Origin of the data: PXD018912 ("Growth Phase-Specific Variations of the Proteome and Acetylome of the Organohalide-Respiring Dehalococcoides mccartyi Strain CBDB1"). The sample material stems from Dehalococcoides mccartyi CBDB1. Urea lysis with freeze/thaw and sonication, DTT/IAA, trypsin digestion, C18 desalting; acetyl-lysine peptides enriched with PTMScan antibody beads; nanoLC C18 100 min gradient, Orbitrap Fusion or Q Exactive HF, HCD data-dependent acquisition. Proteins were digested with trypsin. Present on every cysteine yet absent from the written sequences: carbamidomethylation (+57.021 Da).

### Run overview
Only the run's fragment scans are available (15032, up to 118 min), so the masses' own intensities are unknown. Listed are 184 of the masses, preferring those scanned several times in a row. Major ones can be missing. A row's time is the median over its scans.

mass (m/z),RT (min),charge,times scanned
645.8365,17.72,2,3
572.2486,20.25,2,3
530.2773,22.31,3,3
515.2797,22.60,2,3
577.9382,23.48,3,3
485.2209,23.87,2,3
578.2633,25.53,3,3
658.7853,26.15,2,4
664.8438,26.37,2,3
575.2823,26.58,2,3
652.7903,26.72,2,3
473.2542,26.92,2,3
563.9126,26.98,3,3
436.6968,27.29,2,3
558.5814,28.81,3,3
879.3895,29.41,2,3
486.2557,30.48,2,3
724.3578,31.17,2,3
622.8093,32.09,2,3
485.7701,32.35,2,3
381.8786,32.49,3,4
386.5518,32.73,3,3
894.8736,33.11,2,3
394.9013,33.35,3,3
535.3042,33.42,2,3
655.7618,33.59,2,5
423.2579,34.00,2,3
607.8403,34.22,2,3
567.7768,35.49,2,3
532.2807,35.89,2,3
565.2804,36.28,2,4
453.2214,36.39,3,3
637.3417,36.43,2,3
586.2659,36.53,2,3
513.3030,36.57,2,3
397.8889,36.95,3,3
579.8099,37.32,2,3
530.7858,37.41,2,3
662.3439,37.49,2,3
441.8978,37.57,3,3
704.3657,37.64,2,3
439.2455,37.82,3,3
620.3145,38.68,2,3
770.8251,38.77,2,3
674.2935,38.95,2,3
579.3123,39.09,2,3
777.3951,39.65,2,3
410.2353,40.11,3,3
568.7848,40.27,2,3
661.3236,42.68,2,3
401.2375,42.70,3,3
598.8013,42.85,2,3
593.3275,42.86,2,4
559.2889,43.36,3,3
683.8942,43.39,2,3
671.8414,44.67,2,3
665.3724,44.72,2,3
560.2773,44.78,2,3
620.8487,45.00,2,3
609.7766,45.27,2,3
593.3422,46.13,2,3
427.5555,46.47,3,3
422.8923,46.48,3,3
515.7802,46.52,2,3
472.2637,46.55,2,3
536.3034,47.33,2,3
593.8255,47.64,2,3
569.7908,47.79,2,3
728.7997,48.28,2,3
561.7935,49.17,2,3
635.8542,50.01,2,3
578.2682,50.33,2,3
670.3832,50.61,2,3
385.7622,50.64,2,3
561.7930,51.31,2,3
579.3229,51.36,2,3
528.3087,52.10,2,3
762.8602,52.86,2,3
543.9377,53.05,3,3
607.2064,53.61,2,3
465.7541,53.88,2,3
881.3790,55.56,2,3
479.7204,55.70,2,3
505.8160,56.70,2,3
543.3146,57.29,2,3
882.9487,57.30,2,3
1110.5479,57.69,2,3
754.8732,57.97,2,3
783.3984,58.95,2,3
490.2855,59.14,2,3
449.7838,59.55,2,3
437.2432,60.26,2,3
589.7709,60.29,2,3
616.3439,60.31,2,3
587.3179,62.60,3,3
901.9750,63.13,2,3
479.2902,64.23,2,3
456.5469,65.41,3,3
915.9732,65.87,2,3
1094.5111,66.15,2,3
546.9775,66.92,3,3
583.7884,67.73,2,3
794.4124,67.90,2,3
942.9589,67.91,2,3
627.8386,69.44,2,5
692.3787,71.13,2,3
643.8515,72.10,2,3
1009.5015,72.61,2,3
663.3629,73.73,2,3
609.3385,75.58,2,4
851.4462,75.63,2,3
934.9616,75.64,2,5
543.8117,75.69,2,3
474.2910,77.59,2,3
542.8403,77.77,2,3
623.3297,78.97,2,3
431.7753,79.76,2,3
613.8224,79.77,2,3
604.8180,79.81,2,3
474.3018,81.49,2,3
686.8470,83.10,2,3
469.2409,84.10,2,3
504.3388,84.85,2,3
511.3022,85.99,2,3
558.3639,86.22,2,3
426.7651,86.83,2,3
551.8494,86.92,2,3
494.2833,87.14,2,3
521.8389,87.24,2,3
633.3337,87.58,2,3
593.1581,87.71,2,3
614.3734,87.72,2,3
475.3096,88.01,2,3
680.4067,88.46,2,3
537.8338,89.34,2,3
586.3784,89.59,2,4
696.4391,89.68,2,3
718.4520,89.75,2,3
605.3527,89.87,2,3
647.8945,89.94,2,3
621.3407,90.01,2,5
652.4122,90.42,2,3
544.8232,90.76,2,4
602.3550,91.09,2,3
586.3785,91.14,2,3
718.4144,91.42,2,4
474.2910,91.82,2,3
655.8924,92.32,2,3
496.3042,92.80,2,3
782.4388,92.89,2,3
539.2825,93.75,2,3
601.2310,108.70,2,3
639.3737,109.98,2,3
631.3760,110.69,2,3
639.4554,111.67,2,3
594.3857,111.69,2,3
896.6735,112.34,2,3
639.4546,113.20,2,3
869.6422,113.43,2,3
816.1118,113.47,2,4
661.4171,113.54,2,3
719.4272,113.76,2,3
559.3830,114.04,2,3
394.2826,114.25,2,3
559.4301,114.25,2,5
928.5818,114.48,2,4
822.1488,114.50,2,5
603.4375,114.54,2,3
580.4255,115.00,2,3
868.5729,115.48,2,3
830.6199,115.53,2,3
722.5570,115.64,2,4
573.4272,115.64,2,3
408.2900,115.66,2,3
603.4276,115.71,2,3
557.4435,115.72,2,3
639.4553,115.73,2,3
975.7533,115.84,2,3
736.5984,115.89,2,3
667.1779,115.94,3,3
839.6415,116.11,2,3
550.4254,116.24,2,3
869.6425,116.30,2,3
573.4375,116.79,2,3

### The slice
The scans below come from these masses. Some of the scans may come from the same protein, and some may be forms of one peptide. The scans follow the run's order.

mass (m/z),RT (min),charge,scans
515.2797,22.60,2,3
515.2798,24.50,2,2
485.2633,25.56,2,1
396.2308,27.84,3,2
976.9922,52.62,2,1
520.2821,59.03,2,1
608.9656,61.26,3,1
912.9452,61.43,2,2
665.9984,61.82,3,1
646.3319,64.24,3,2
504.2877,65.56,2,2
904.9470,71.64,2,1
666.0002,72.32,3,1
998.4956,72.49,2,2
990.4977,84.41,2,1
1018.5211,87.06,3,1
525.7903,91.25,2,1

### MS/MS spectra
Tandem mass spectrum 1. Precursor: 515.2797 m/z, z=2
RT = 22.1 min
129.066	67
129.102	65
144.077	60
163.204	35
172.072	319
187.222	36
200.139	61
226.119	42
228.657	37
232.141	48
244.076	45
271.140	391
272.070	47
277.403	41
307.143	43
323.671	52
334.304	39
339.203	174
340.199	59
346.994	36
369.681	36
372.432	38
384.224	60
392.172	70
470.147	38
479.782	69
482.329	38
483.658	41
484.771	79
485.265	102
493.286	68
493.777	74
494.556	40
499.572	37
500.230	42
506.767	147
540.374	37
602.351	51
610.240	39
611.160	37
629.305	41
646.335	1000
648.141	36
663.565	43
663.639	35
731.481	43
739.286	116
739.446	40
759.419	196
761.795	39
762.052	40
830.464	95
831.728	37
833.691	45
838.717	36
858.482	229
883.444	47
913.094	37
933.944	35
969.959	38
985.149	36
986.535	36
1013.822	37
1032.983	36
Plausible peptides:
  (carb)-QVIPNKCK 90%
Protein: Reductive dehalogenase (rdhA, A0A916KLH3)
Fragment matches: 129.102 y(1)-18, 144.077 a(1), 172.072 b(1), 271.140 b(2), 307.143 y(2), 323.671 y(5)^2+, 340.199 int(PNK), 384.224 b(3), 500.230 int(PNKC), 506.767 prec-17^2+, 629.305 y(5)-17, 646.335 y(5), 759.419 y(6), 858.482 y(7), 883.444 b(7)

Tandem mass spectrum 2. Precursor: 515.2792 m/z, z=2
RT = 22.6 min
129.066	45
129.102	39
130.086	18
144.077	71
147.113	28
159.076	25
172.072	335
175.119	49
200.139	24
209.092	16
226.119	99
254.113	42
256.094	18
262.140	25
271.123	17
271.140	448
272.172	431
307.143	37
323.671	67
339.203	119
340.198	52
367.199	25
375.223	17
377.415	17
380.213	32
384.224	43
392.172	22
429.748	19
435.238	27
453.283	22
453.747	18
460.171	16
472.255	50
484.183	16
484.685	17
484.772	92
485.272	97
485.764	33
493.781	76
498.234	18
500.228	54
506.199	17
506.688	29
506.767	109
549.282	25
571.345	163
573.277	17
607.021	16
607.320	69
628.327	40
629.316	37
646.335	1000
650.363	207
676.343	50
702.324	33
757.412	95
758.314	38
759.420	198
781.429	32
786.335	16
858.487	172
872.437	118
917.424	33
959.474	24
The same precursor as scan 1. Shared peaks include scan 1's b(1), b(2), b(3), y(2), y(5), y(5)^2+, y(6) and y(7).
Plausible peptides:
  (carb)-QVIPNKCK 85%
Protein: Reductive dehalogenase (rdhA, A0A916KLH3)
Fragment matches: 129.102 y(1)-18, 130.086 y(1)-17, 144.077 a(1), 147.113 y(1), 172.072 b(1), 254.113 b(2)-17, 271.140 b(2), 307.143 y(2), 323.671 y(5)^2+, 340.198 int(PNK), 367.199 b(3)-17, 380.213 y(6)^2+, 384.224 b(3), 429.748 y(7)^2+, 435.238 y(3), 453.283 int(IPNK), 500.228 int(PNKC), 506.767 prec-17^2+, 549.282 y(4), 646.335 y(5), 759.420 y(6), 858.487 y(7)

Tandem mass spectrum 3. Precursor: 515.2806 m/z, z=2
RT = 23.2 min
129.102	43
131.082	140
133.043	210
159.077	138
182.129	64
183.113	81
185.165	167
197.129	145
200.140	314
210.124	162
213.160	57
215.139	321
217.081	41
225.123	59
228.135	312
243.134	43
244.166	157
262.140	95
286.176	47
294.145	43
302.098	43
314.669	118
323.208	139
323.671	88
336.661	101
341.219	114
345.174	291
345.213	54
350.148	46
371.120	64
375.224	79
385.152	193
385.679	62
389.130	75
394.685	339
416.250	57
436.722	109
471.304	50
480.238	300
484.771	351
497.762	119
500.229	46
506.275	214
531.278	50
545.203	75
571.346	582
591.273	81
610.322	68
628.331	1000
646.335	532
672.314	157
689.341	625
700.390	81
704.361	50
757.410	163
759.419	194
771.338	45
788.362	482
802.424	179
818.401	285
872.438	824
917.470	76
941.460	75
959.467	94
Plausible peptides: no peptide assigned

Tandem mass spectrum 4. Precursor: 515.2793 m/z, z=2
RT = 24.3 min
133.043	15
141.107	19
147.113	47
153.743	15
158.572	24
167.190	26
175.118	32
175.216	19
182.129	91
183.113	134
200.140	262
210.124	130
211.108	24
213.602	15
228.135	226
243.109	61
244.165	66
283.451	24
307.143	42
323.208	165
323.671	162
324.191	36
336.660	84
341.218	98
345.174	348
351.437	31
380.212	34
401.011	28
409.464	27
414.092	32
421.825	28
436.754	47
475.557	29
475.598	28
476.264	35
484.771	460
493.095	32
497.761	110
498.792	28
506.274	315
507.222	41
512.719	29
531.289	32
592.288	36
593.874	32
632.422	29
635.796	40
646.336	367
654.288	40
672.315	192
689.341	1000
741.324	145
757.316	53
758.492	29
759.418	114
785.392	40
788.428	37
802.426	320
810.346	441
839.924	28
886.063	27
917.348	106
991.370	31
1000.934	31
Plausible peptides:
  QVIPNK(carb)CK 90%
Protein: Reductive dehalogenase (rdhA, A0A916KLH3)
Fragment matches: 133.043 imm C(cam), 147.113 y(1), 200.140 a(2), 210.124 b(2)-18, 211.108 b(2)-17, 228.135 b(2), 307.143 y(2), 323.208 b(3)-18, 324.191 b(3)-17, 336.660 y(5)-17^2+, 341.218 b(3), 345.174 y(5)^2+, 506.274 prec-18^2+, 592.288 y(4), 672.315 y(5)-17, 689.341 y(5), 785.392 y(6)-17, 802.426 y(6)

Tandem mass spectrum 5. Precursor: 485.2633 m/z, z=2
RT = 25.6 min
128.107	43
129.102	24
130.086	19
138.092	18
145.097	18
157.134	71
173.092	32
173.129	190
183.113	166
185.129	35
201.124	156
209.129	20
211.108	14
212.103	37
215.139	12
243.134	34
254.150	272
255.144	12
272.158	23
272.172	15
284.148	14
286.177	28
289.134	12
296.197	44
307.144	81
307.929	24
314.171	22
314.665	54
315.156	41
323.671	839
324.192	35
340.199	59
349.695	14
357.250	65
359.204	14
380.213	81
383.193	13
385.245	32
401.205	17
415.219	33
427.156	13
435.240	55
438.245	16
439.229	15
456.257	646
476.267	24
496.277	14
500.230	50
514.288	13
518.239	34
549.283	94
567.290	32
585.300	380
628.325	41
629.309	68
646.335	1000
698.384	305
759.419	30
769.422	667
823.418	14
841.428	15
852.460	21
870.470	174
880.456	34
Compared with scan 2, the neutral mass is about 60.03 Da lighter. Shared peaks include scan 2's y(2), y(3), y(4), y(5), y(5)^2+, y(6) and y(6)^2+. Shifted by that mass: scan 2's b(2) to 211.108, b(3) to 324.192.
Plausible peptides:
  (pyro)-QVIPNKCK 99%
Protein: Reductive dehalogenase (rdhA, A0A916KLH3)
Fragment matches: 129.102 y(1)-18, 130.086 y(1)-17, 183.113 a(2), 211.108 b(2), 212.103 int(PN), 289.134 y(2)-18, 296.197 a(3), 307.144 y(2), 315.156 y(5)-17^2+, 323.671 y(5)^2+, 324.192 b(3), 340.199 int(PNK), 380.213 y(6)^2+, 435.240 y(3), 500.230 int(PNKC), 549.283 y(4), 629.309 y(5)-17, 646.335 y(5), 759.419 y(6), 823.418 b(7)
Probable co-eluting peptide: VTAIEPSPR, charge 2, m/z 485.27; its peaks: 201.124 b(2), 272.172 y(2), 359.204 y(3), 385.245 b(4), 456.257 y(4), 514.288 b(5), 585.300 y(5), 698.384 y(6), 769.422 y(7), 870.470 y(8)

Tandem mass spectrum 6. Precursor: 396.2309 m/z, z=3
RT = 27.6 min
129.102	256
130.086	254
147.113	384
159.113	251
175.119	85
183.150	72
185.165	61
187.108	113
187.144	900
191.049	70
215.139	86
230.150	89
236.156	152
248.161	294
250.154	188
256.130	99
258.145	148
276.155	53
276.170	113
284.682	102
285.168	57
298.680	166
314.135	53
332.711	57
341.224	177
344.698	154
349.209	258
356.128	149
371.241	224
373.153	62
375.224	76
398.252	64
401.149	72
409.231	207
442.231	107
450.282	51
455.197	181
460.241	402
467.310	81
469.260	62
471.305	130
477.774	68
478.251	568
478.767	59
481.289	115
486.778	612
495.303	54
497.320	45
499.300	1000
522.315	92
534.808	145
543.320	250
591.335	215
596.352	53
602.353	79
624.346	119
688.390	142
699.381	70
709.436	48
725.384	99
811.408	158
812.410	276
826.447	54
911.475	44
Plausible peptides:
  TIRQPLETTK 99%
Protein: Reductive dehalogenase (rdhA, A0A916KLH3)
Fragment matches: 129.102 y(1)-18, 130.086 y(1)-17, 147.113 y(1), 187.144 a(2), 215.139 b(2), 230.150 y(2)-18, 248.161 y(2), 250.154 b(4)^2+, 285.168 int(RQ), 298.680 b(5)^2+, 344.698 y(6)^2+, 349.209 y(3), 371.241 b(3), 398.252 int(IRQ), 460.241 y(4)-18, 471.305 a(4), 477.774 y(8)-18^2+, 478.251 y(4), 481.289 b(4)-18, 486.778 y(8)^2+, 495.303 int(IRQP), 499.300 b(4), 534.808 y(9)-17^2+, 543.320 y(9)^2+, 591.335 y(5), 596.352 b(5), 688.390 y(6), 709.436 b(6)

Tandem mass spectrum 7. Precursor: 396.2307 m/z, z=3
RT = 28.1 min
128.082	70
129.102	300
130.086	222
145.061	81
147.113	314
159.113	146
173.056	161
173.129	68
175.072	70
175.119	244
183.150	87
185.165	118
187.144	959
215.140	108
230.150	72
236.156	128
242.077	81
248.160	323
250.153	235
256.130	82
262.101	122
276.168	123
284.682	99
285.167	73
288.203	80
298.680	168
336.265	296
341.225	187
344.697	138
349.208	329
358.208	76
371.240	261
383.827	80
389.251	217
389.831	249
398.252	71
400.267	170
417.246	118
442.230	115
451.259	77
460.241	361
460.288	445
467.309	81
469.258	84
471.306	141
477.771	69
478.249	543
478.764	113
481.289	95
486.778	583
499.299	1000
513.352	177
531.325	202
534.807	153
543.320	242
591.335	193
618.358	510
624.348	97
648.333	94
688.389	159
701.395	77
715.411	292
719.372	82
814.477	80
Same precursor as scan 6. Shared peaks include scan 6's y(2), y(3), y(4), y(5), y(6), y(6)^2+, y(8)^2+ and y(9)^2+.
Plausible peptides:
  TIRQPLETTK 99%
Protein: Reductive dehalogenase (rdhA, A0A916KLH3)
Fragment matches: 129.102 y(1)-18, 130.086 y(1)-17, 147.113 y(1), 187.144 a(2), 215.140 b(2), 230.150 y(2)-18, 248.160 y(2), 250.153 b(4)^2+, 285.167 int(RQ), 298.680 b(5)^2+, 344.697 y(6)^2+, 349.208 y(3), 371.240 b(3), 398.252 int(IRQ), 460.241 y(4)-18, 471.306 a(4), 477.771 y(8)-18^2+, 478.249 y(4), 481.289 b(4)-18, 486.778 y(8)^2+, 499.299 b(4), 534.807 y(9)-17^2+, 543.320 y(9)^2+, 591.335 y(5), 688.389 y(6)

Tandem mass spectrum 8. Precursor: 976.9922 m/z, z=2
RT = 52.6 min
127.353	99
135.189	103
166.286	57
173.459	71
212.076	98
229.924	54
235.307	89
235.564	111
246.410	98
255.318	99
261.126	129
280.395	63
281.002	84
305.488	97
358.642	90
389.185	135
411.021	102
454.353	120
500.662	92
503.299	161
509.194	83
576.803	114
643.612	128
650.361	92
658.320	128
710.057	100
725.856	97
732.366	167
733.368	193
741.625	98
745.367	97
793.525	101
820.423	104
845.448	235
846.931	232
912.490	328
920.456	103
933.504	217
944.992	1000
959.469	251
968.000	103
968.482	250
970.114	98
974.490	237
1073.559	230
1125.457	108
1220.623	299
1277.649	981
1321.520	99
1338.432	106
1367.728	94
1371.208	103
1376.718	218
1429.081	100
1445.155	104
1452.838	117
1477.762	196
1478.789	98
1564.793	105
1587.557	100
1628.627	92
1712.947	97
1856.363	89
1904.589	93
Plausible peptides:
  LM(ox)GASTVGFVEINDNNKK 99%
Protein: Reductive dehalogenase (rdhA, A0A916KLH3)
Fragment matches: 261.126 b(2), 389.185 b(4), 503.299 y(4), 658.320 b(7)-18, 732.366 y(6), 845.448 y(7), 846.931 y(16)^2+, 920.456 y(17)^2+, 944.992 prec-64^2+, 968.482 prec-17^2+, 974.490 y(8), 1073.559 y(9), 1220.623 y(10), 1277.649 y(11), 1376.718 y(12), 1477.762 y(13), 1564.793 y(14)

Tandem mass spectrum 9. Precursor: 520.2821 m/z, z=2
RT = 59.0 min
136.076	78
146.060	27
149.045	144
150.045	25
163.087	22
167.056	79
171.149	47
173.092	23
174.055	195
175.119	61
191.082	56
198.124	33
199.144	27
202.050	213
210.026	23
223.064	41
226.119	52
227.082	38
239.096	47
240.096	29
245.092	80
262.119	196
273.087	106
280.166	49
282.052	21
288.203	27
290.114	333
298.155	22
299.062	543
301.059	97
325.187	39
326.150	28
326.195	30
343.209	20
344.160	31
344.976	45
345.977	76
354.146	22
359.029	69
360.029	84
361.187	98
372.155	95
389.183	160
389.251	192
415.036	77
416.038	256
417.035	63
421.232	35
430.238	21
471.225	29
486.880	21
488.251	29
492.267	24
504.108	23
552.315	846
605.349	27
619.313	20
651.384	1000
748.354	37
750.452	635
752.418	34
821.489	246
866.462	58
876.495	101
Plausible peptides:
  W(diox)AVVYTIR 90%
Protein: Reductive dehalogenase (rdhA, A0A916KLH3)
Fragment matches: 136.076 imm Y, 171.149 int(VV-28), 175.119 y(1), 191.082 a(1), 199.144 int(VV), 262.119 a(2), 288.203 y(2), 290.114 b(2), 326.195 y(5)^2+, 361.187 a(3), 389.183 b(3), 389.251 y(3), 488.251 b(4), 552.315 y(4), 651.384 y(5), 750.452 y(6), 821.489 y(7)

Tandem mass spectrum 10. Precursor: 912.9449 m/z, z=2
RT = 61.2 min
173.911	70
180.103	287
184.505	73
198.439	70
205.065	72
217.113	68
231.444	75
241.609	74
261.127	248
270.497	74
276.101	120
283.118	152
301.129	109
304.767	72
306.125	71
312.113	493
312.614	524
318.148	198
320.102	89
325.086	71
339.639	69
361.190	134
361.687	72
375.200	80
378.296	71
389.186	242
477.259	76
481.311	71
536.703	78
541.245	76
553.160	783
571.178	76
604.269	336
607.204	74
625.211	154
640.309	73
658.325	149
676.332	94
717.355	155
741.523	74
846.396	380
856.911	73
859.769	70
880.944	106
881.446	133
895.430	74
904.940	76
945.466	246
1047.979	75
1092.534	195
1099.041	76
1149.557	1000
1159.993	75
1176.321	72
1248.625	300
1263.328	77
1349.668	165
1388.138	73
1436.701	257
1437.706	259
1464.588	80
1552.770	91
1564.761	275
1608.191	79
Compared with scan 8, the neutral mass is about 128.09 Da lighter. Recurring here: scan 8's b(2) and b(4). Moved by the same mass: scan 8's y(4) to 375.200 (y(3) here), y(6) to 604.269 (y(5) here), y(7) to 717.355 (y(6) here), y(8) to 846.396 (y(7) here), y(9) to 945.466 (y(8) here).
Plausible peptides:
  LM(ox)GASTVGFVEINDNNK 99%
Protein: Reductive dehalogenase (rdhA, A0A916KLH3)
Fragment matches: 205.065 int(M(ox)G), 261.127 b(2), 276.101 int(M(ox)GA), 318.148 b(3), 361.190 a(4), 375.200 y(3), 389.186 b(4), 604.269 y(5), 658.325 b(7)-18, 676.332 b(7), 717.355 y(6), 846.396 y(7), 880.944 prec-64^2+, 881.446 prec-64^2+ isotope, 945.466 y(8), 1092.534 y(9), 1149.557 y(10), 1248.625 y(11), 1349.668 y(12), 1436.701 y(13), 1437.706 y(13) isotope

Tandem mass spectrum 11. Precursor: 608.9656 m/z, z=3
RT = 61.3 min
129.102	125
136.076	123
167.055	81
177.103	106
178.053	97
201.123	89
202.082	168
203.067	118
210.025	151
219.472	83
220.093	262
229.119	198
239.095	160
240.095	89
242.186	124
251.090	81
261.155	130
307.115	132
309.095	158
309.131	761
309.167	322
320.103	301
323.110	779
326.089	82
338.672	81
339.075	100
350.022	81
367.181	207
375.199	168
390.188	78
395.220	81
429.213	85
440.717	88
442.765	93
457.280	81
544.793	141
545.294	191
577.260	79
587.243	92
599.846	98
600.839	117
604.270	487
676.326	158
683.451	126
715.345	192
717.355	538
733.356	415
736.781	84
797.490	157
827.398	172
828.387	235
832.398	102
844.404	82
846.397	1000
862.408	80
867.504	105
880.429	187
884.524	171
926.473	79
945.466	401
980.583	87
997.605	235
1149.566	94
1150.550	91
Same neutral mass as scan 10, in a different charge state and at about the same time. Shared peaks include that scan's y(3), y(5), y(6), y(7), y(8) and y(10).
Plausible peptides:
  LM(ox)GASTVGFVEINDNNK 99%
Protein: Reductive dehalogenase (rdhA, A0A916KLH3)
Fragment matches: 129.102 y(1)-18, 261.155 y(2), 375.199 y(3), 577.260 b(6), 587.243 y(5)-17, 604.270 y(5), 715.345 b(8)-18, 717.355 y(6), 733.356 b(8), 828.387 y(7)-18, 846.397 y(7), 862.408 b(9)-18, 880.429 b(9), 945.466 y(8), 1149.566 y(10)

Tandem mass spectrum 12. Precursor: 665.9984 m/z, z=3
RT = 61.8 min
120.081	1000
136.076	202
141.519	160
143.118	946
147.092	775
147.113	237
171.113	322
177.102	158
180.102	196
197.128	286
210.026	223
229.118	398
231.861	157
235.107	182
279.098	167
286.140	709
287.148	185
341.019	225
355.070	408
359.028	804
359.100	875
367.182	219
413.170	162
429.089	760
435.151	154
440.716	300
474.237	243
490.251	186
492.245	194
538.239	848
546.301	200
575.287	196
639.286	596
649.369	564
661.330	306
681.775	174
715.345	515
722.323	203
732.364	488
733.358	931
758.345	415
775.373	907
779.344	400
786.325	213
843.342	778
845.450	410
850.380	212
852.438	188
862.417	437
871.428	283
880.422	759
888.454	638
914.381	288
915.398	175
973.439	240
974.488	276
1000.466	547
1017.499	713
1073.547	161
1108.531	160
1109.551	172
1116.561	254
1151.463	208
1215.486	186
Plausible peptides:
  LM(ox)GASTVGFVEINDNNK(carb)K 40%
Protein: Reductive dehalogenase (rdhA, A0A916KLH3), if the peptide is right
Fragment matches: 120.081 imm F, 147.113 y(1), 197.128 b(2)-64, 546.301 y(4), 661.330 y(5), 715.345 b(8)-18, 733.358 b(8), 758.345 y(6)-17, 775.373 y(6), 862.417 b(9)-18, 871.428 y(7)-17, 880.422 b(9), 888.454 y(7), 1000.466 y(8)-17, 1017.499 y(8), 1108.531 b(11), 1116.561 y(9)

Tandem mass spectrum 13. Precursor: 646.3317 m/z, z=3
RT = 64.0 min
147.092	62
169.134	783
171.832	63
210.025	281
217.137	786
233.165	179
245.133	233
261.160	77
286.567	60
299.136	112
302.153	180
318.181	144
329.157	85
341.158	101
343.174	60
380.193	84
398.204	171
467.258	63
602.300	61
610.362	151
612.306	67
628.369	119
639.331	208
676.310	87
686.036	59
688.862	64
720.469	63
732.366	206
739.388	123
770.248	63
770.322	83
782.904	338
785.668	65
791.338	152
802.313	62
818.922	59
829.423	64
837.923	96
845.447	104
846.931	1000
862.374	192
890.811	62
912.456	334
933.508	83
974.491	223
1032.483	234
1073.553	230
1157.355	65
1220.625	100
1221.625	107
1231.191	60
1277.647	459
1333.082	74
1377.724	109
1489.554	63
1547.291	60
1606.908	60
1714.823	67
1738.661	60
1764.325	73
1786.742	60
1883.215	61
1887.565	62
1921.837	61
Against scan 8, the neutral mass is about 16.00 Da lighter. The peaks in common include that scan's y(6), y(7), y(8), y(9), y(10), y(11) and y(16)^2+. Shifted by that mass, divided by the ion's charge: that scan's b(2) to 245.133, y(17)^2+ to 912.456.
Plausible peptides:
  LMGASTVGFVEINDNNKK 99%
Protein: Reductive dehalogenase (rdhA, A0A916KLH3)
Fragment matches: 217.137 a(2), 245.133 b(2), 302.153 b(3), 602.300 y(10)-17^2+, 639.331 y(11)^2+, 688.862 y(12)^2+, 732.366 y(6), 739.388 y(13)^2+, 782.904 y(14)^2+, 837.923 y(16)-18^2+, 845.447 y(7), 846.931 y(16)^2+, 912.456 y(17)^2+, 974.491 y(8), 1073.553 y(9), 1220.625 y(10), 1221.625 y(10) isotope, 1277.647 y(11)

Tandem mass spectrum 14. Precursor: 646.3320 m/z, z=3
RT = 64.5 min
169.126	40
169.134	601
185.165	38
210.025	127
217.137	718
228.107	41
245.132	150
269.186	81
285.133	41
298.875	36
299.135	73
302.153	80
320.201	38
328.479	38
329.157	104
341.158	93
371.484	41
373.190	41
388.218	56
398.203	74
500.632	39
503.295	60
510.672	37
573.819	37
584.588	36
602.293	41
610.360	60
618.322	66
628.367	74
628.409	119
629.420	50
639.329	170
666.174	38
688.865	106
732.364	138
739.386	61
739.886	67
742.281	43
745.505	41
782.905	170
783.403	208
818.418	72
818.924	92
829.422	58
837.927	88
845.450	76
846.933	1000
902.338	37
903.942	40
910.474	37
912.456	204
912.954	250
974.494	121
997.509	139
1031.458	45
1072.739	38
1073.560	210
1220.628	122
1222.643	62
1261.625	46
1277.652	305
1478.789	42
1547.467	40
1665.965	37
Same precursor as scan 13. Shared peaks include that scan's y(10), y(11), y(11)^2+, y(12)^2+, y(13)^2+, y(14)^2+, y(16)^2+ and y(17)^2+.
Plausible peptides:
  LMGASTVGFVEINDNNKK 99%
Protein: Reductive dehalogenase (rdhA, A0A916KLH3)
Fragment matches: 217.137 a(2), 245.132 b(2), 302.153 b(3), 373.190 b(4), 503.295 y(4), 618.322 y(5), 639.329 y(11)^2+, 688.865 y(12)^2+, 732.364 y(6), 739.386 y(13)^2+, 739.886 y(13)^2+ isotope, 782.905 y(14)^2+, 783.403 y(14)^2+ isotope, 818.418 y(15)^2+, 818.924 y(15)^2+ isotope, 837.927 y(16)-18^2+, 845.450 y(7), 846.933 y(16)^2+, 903.942 y(17)-17^2+, 912.456 y(17)^2+, 912.954 y(17)^2+ isotope, 974.494 y(8), 1073.560 y(9), 1220.628 y(10), 1277.652 y(11)

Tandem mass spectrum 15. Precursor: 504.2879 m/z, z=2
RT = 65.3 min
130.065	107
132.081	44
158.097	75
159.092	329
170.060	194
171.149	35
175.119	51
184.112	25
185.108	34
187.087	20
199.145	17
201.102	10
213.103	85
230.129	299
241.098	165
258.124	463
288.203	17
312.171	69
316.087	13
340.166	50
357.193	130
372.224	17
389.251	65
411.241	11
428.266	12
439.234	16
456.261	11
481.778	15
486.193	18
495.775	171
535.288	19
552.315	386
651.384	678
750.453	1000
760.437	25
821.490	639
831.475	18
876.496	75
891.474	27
Compared with scan 9, the neutral mass is about 31.99 Da lighter. Shared peaks include that scan's y(1), y(2), y(3), y(4), y(5), y(6) and y(7). Moved by the same mass: that scan's b(2) to 258.124, b(3) to 357.193, b(4) to 456.261.
Plausible peptides:
  WAVVYTIR 99%
Protein: Reductive dehalogenase (rdhA, A0A916KLH3)
Fragment matches: 159.092 imm W, 171.149 int(VV-28), 175.119 y(1), 199.145 int(VV), 230.129 a(2), 258.124 b(2), 288.203 y(2), 357.193 b(3), 372.224 y(3)-17, 389.251 y(3), 428.266 a(4), 456.261 b(4), 495.775 prec-17^2+, 535.288 y(4)-17, 552.315 y(4), 651.384 y(5), 750.453 y(6), 821.490 y(7)

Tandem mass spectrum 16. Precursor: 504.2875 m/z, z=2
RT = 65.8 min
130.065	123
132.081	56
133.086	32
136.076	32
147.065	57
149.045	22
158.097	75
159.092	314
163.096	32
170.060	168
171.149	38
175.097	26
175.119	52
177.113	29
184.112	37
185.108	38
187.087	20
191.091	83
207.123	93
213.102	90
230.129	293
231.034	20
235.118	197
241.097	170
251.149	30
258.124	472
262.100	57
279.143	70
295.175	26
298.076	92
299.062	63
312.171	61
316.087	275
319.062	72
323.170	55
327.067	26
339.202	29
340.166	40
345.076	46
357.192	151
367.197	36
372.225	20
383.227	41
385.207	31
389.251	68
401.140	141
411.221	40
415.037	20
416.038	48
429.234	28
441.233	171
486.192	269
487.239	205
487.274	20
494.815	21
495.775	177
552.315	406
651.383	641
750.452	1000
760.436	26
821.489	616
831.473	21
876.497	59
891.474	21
Same precursor as scan 15. Recurring here: that scan's b(2), b(3), y(1), y(3), y(4), y(5), y(6) and y(7).
Plausible peptides:
  WAVVYTIR 99%
Protein: Reductive dehalogenase (rdhA, A0A916KLH3)
Fragment matches: 136.076 imm Y, 159.092 imm W, 175.119 y(1), 230.129 a(2), 258.124 b(2), 357.192 b(3), 372.225 y(3)-17, 389.251 y(3), 495.775 prec-17^2+, 552.315 y(4), 651.383 y(5), 750.452 y(6), 821.489 y(7)

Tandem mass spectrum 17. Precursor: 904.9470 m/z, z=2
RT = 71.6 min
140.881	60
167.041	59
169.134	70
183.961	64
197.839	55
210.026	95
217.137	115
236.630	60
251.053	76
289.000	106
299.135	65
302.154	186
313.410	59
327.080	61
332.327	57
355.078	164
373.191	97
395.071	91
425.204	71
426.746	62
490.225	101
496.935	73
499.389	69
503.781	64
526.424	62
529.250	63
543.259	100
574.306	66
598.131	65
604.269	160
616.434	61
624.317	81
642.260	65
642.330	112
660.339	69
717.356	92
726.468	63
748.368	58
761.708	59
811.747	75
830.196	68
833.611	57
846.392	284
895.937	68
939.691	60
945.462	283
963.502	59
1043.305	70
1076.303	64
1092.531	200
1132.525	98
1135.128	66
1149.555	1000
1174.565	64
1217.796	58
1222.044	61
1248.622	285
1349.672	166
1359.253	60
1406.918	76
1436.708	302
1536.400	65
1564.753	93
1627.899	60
Relative to scan 11, this peptide measures about 16.00 Da lighter. The peaks in common include that scan's y(5), y(7), y(8) and y(10). Moved by the same mass: that scan's b(8) to 717.356.
Plausible peptides:
  LMGASTVGFVEINDNNK 99%
Protein: Reductive dehalogenase (rdhA, A0A916KLH3)
Fragment matches: 217.137 a(2), 302.154 b(3), 373.191 b(4), 490.225 y(4), 543.259 b(6)-18, 604.269 y(5), 642.330 b(7)-18, 660.339 b(7), 717.356 b(8), 846.392 y(7), 895.937 prec-18^2+, 945.462 y(8), 963.502 b(10), 1092.531 b(11), 1132.525 y(10)-17, 1149.555 y(10), 1248.622 y(11), 1349.672 y(12), 1436.708 y(13), 1564.753 y(15)

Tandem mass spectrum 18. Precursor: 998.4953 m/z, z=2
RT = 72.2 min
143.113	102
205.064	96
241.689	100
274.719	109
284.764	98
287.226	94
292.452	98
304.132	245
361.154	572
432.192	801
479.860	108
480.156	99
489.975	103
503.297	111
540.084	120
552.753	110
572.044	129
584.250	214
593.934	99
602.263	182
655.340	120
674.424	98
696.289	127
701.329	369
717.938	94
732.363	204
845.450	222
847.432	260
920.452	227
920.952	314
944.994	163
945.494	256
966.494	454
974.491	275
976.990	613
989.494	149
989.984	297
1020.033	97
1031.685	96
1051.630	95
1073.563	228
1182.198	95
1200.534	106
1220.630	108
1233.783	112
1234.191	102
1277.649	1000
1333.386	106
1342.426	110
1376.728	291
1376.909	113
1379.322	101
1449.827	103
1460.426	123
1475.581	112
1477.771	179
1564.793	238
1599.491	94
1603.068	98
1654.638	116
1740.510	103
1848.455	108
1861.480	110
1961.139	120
Relative to scan 8, the neutral mass is about 43.01 Da heavier. The peaks in common include that scan's y(8), y(9), y(10), y(11), y(12), y(13), y(14) and y(17)^2+. Moved by the same mass: that scan's b(2) to 304.132, b(4) to 432.192.
Plausible peptides:
  (carb)-LM(ox)GASTVGFVEINDNNKK 90%
Protein: Reductive dehalogenase (rdhA, A0A916KLH3)
Fragment matches: 205.064 int(M(ox)G), 304.132 b(2), 361.154 b(3), 432.192 b(4), 503.297 y(4), 602.263 b(6)-18, 655.340 b(7)-64, 701.329 b(7)-18, 732.363 y(6), 845.450 y(7), 920.452 y(17)^2+, 920.952 y(17)^2+ isotope, 966.494 prec-64^2+, 974.491 y(8), 989.494 prec-18^2+, 989.984 prec-17^2+, 1073.563 y(9), 1220.630 y(10), 1277.649 y(11), 1376.728 y(12), 1477.771 y(13), 1564.793 y(14)

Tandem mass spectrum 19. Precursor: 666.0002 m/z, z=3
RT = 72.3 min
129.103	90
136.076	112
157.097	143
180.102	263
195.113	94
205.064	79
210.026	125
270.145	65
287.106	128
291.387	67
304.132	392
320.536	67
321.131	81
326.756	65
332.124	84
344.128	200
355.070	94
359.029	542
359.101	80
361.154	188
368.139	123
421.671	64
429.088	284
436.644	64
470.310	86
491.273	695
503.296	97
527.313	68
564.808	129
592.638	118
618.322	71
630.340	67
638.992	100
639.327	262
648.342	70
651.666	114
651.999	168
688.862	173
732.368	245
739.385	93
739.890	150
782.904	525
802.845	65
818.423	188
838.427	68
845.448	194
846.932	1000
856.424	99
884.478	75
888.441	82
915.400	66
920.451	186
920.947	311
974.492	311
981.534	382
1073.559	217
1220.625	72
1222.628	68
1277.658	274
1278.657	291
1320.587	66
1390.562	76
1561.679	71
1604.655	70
Same neutral mass as scan 18, in a different charge state and at about the same time. Recurring here: that scan's y(4), y(6), y(7), y(8), y(9), y(10), y(11) and y(17)^2+.
Plausible peptides:
  (carb)-LM(ox)GASTVGFVEINDNNKK 75%
Protein: Reductive dehalogenase (rdhA, A0A916KLH3), if the peptide is right
Fragment matches: 129.103 a(1), 157.097 b(1), 205.064 int(M(ox)G), 304.132 b(2), 361.154 b(3), 503.296 y(4), 618.322 y(5), 639.327 y(11)^2+, 688.862 y(12)^2+, 732.368 y(6), 739.385 y(13)^2+, 739.890 y(13)^2+ isotope, 782.904 y(14)^2+, 818.423 y(15)^2+, 838.427 y(16)-17^2+, 845.448 y(7), 846.932 y(16)^2+, 920.451 y(17)^2+, 920.947 y(17)^2+ isotope, 974.492 y(8), 1073.559 y(9), 1220.625 y(10), 1277.658 y(11), 1278.657 y(11) isotope

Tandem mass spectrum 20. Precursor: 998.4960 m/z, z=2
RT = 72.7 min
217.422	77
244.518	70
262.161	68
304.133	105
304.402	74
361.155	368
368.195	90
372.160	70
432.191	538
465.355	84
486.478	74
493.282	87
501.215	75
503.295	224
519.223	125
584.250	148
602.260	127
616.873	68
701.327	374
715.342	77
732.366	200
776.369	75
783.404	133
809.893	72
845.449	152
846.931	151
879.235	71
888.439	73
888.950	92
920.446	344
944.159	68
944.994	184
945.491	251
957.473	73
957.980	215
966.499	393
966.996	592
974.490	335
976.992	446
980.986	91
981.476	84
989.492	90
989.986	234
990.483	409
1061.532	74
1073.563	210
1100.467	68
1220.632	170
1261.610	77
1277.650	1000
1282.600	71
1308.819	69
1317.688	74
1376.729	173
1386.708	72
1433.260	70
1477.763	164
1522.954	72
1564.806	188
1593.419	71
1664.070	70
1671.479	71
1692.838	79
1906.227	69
Same precursor as scan 18. Shared peaks include that scan's y(8), y(9), y(10), y(11), y(12), y(13), y(14) and y(17)^2+.
Plausible peptides:
  (carb)-LM(ox)GASTVGFVEINDNNKK 90%
Protein: Reductive dehalogenase (rdhA, A0A916KLH3)
Fragment matches: 304.133 b(2), 361.155 b(3), 368.195 b(4)-64, 432.191 b(4), 501.215 b(5)-18, 503.295 y(4), 519.223 b(5), 602.260 b(6)-18, 701.327 b(7)-18, 715.342 y(6)-17, 732.366 y(6), 776.369 b(8), 845.449 y(7), 846.931 y(16)^2+, 920.446 y(17)^2+, 957.473 y(8)-17, 966.499 prec-64^2+, 966.996 prec-64^2+ isotope, 974.490 y(8), 989.492 prec-18^2+, 989.986 prec-17^2+, 990.483 prec-17^2+ isotope, 1073.563 y(9), 1220.632 y(10), 1277.650 y(11), 1376.729 y(12), 1477.763 y(13), 1564.806 y(14), 1692.838 y(16)

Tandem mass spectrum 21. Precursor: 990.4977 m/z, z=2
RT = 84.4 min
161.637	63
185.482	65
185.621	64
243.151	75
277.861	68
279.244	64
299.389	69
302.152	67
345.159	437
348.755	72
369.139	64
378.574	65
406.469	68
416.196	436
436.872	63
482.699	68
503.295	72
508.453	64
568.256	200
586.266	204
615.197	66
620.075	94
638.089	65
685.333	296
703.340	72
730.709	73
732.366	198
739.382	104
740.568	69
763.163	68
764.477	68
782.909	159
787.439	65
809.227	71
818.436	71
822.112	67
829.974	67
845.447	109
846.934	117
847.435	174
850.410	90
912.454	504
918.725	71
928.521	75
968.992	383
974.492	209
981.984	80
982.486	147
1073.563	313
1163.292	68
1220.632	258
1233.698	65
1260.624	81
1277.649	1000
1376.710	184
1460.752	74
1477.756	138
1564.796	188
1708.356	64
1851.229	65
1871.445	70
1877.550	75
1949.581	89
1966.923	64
Compared with scan 18, the neutral mass is about 16.00 Da lighter. Shared peaks include scan 18's y(7), y(8), y(9), y(10), y(11), y(12), y(13) and y(14). Shifted by that mass, divided by the ion's charge: scan 18's b(3) to 345.159, b(4) to 416.196, y(17)^2+ to 912.454.
Plausible peptides:
  (carb)-LMGASTVGFVEINDNNKK 90%
Protein: Reductive dehalogenase (rdhA, A0A916KLH3)
Fragment matches: 345.159 b(3), 416.196 b(4), 503.295 y(4), 586.266 b(6)-18, 685.333 b(7)-18, 703.340 b(7), 732.366 y(6), 739.382 y(13)^2+, 782.909 y(14)^2+, 845.447 y(7), 846.934 y(16)^2+, 847.435 y(16)^2+ isotope, 912.454 y(17)^2+, 974.492 y(8), 981.984 prec-17^2+, 982.486 prec-17^2+ isotope, 1073.563 y(9), 1220.632 y(10), 1260.624 y(11)-17, 1277.649 y(11), 1376.710 y(12), 1460.752 y(13)-17, 1477.756 y(13), 1564.796 y(14)

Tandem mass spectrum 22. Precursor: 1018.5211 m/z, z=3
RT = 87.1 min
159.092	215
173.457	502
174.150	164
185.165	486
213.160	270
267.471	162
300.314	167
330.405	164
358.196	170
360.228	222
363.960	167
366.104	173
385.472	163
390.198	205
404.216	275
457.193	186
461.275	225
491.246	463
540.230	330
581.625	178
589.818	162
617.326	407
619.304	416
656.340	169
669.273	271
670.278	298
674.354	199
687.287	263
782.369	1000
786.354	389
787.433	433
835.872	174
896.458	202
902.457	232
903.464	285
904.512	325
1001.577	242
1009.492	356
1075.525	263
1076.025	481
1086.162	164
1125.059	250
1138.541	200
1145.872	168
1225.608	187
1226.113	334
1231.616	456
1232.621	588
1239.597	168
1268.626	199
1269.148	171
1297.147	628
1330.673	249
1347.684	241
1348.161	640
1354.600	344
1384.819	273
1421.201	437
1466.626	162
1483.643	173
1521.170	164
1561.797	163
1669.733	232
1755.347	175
Plausible peptides:
  LVFTGSSLVGKPVVWEDTENIYQTNEK 99%
Protein: Reductive dehalogenase (rdhA, A0A916KLH3)
Fragment matches: 159.092 imm W, 185.165 a(2), 213.160 b(2), 360.228 b(3), 390.198 y(3), 461.275 b(4), 491.246 y(4), 619.304 y(5), 674.354 b(7)-18, 782.369 y(6), 787.433 b(8)-18, 904.512 b(9), 1009.492 y(8), 1075.525 y(18)^2+, 1076.025 y(18)^2+ isotope, 1125.059 y(19)^2+, 1138.541 y(9), 1268.626 y(22)^2+, 1297.147 y(23)^2+, 1354.600 y(11), 1384.819 b(14), 1421.201 y(25)^2+, 1466.626 y(12)-17, 1483.643 y(12), 1669.733 y(13)

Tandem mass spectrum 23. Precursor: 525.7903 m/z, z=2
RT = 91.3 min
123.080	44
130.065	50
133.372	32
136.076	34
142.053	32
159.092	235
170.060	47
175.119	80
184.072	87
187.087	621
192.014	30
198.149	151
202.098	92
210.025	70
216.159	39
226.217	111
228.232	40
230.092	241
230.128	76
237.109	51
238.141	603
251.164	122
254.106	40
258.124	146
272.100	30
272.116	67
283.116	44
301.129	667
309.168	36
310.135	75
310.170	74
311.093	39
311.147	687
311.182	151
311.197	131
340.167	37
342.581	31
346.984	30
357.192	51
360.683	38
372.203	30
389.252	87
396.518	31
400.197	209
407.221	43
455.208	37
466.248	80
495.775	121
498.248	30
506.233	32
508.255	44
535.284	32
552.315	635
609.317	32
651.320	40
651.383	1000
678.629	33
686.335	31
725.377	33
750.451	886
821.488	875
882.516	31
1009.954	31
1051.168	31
Against scan 15, the neutral mass is about 43.00 Da heavier. Shared peaks include that scan's y(1), y(3), y(4), y(5), y(6) and y(7). Moved by the same mass: scan 15's b(2) to 301.129, b(3) to 400.197.
Plausible peptides:
  (carb)-WAVVYTIR 90%
Protein: Reductive dehalogenase (rdhA, A0A916KLH3)
Fragment matches: 136.076 imm Y, 159.092 imm W, 175.119 y(1), 202.098 a(1), 230.092 b(1), 283.116 b(2)-18, 301.129 b(2), 372.203 a(3), 389.252 y(3), 400.197 b(3), 535.284 y(4)-17, 552.315 y(4), 651.383 y(5), 750.451 y(6), 821.488 y(7)

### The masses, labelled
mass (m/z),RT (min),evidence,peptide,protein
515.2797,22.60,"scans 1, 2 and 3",(carb)-QVIPNKCK,rdhA
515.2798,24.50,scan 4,QVIPNK(carb)CK,rdhA
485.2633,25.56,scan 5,(pyro)-QVIPNKCK,rdhA
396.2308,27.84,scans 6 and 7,TIRQPLETTK,rdhA
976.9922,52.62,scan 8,LM(ox)GASTVGFVEINDNNKK,rdhA
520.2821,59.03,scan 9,W(diox)AVVYTIR,rdhA
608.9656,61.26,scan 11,LM(ox)GASTVGFVEINDNNK,rdhA
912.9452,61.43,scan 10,LM(ox)GASTVGFVEINDNNK,rdhA
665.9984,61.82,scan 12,LM(ox)GASTVGFVEINDNNK(carb)K (only a guess),"rdhA, if the peptide is right"
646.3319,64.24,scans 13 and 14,LMGASTVGFVEINDNNKK,rdhA
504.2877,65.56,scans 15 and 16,WAVVYTIR,rdhA
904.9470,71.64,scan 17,LMGASTVGFVEINDNNK,rdhA
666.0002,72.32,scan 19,(carb)-LM(ox)GASTVGFVEINDNNKK (uncertain),"rdhA, if the peptide is right"
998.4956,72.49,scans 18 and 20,(carb)-LM(ox)GASTVGFVEINDNNKK,rdhA
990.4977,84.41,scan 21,(carb)-LMGASTVGFVEINDNNKK,rdhA
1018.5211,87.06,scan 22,LVFTGSSLVGKPVVWEDTENIYQTNEK,rdhA
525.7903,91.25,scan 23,(carb)-WAVVYTIR,rdhA

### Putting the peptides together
- Scans 1, 2, 4, 5, 6, 7, 8, 9, 10, 11, 13, 14, 15, 16, 17, 18, 20, 21, 22 and 23: 6 peptides of Reductive dehalogenase (rdhA, A0A916KLH3). These scans cover residues 193-260 of its 496 residues. Scans 12 and 19 may belong here too.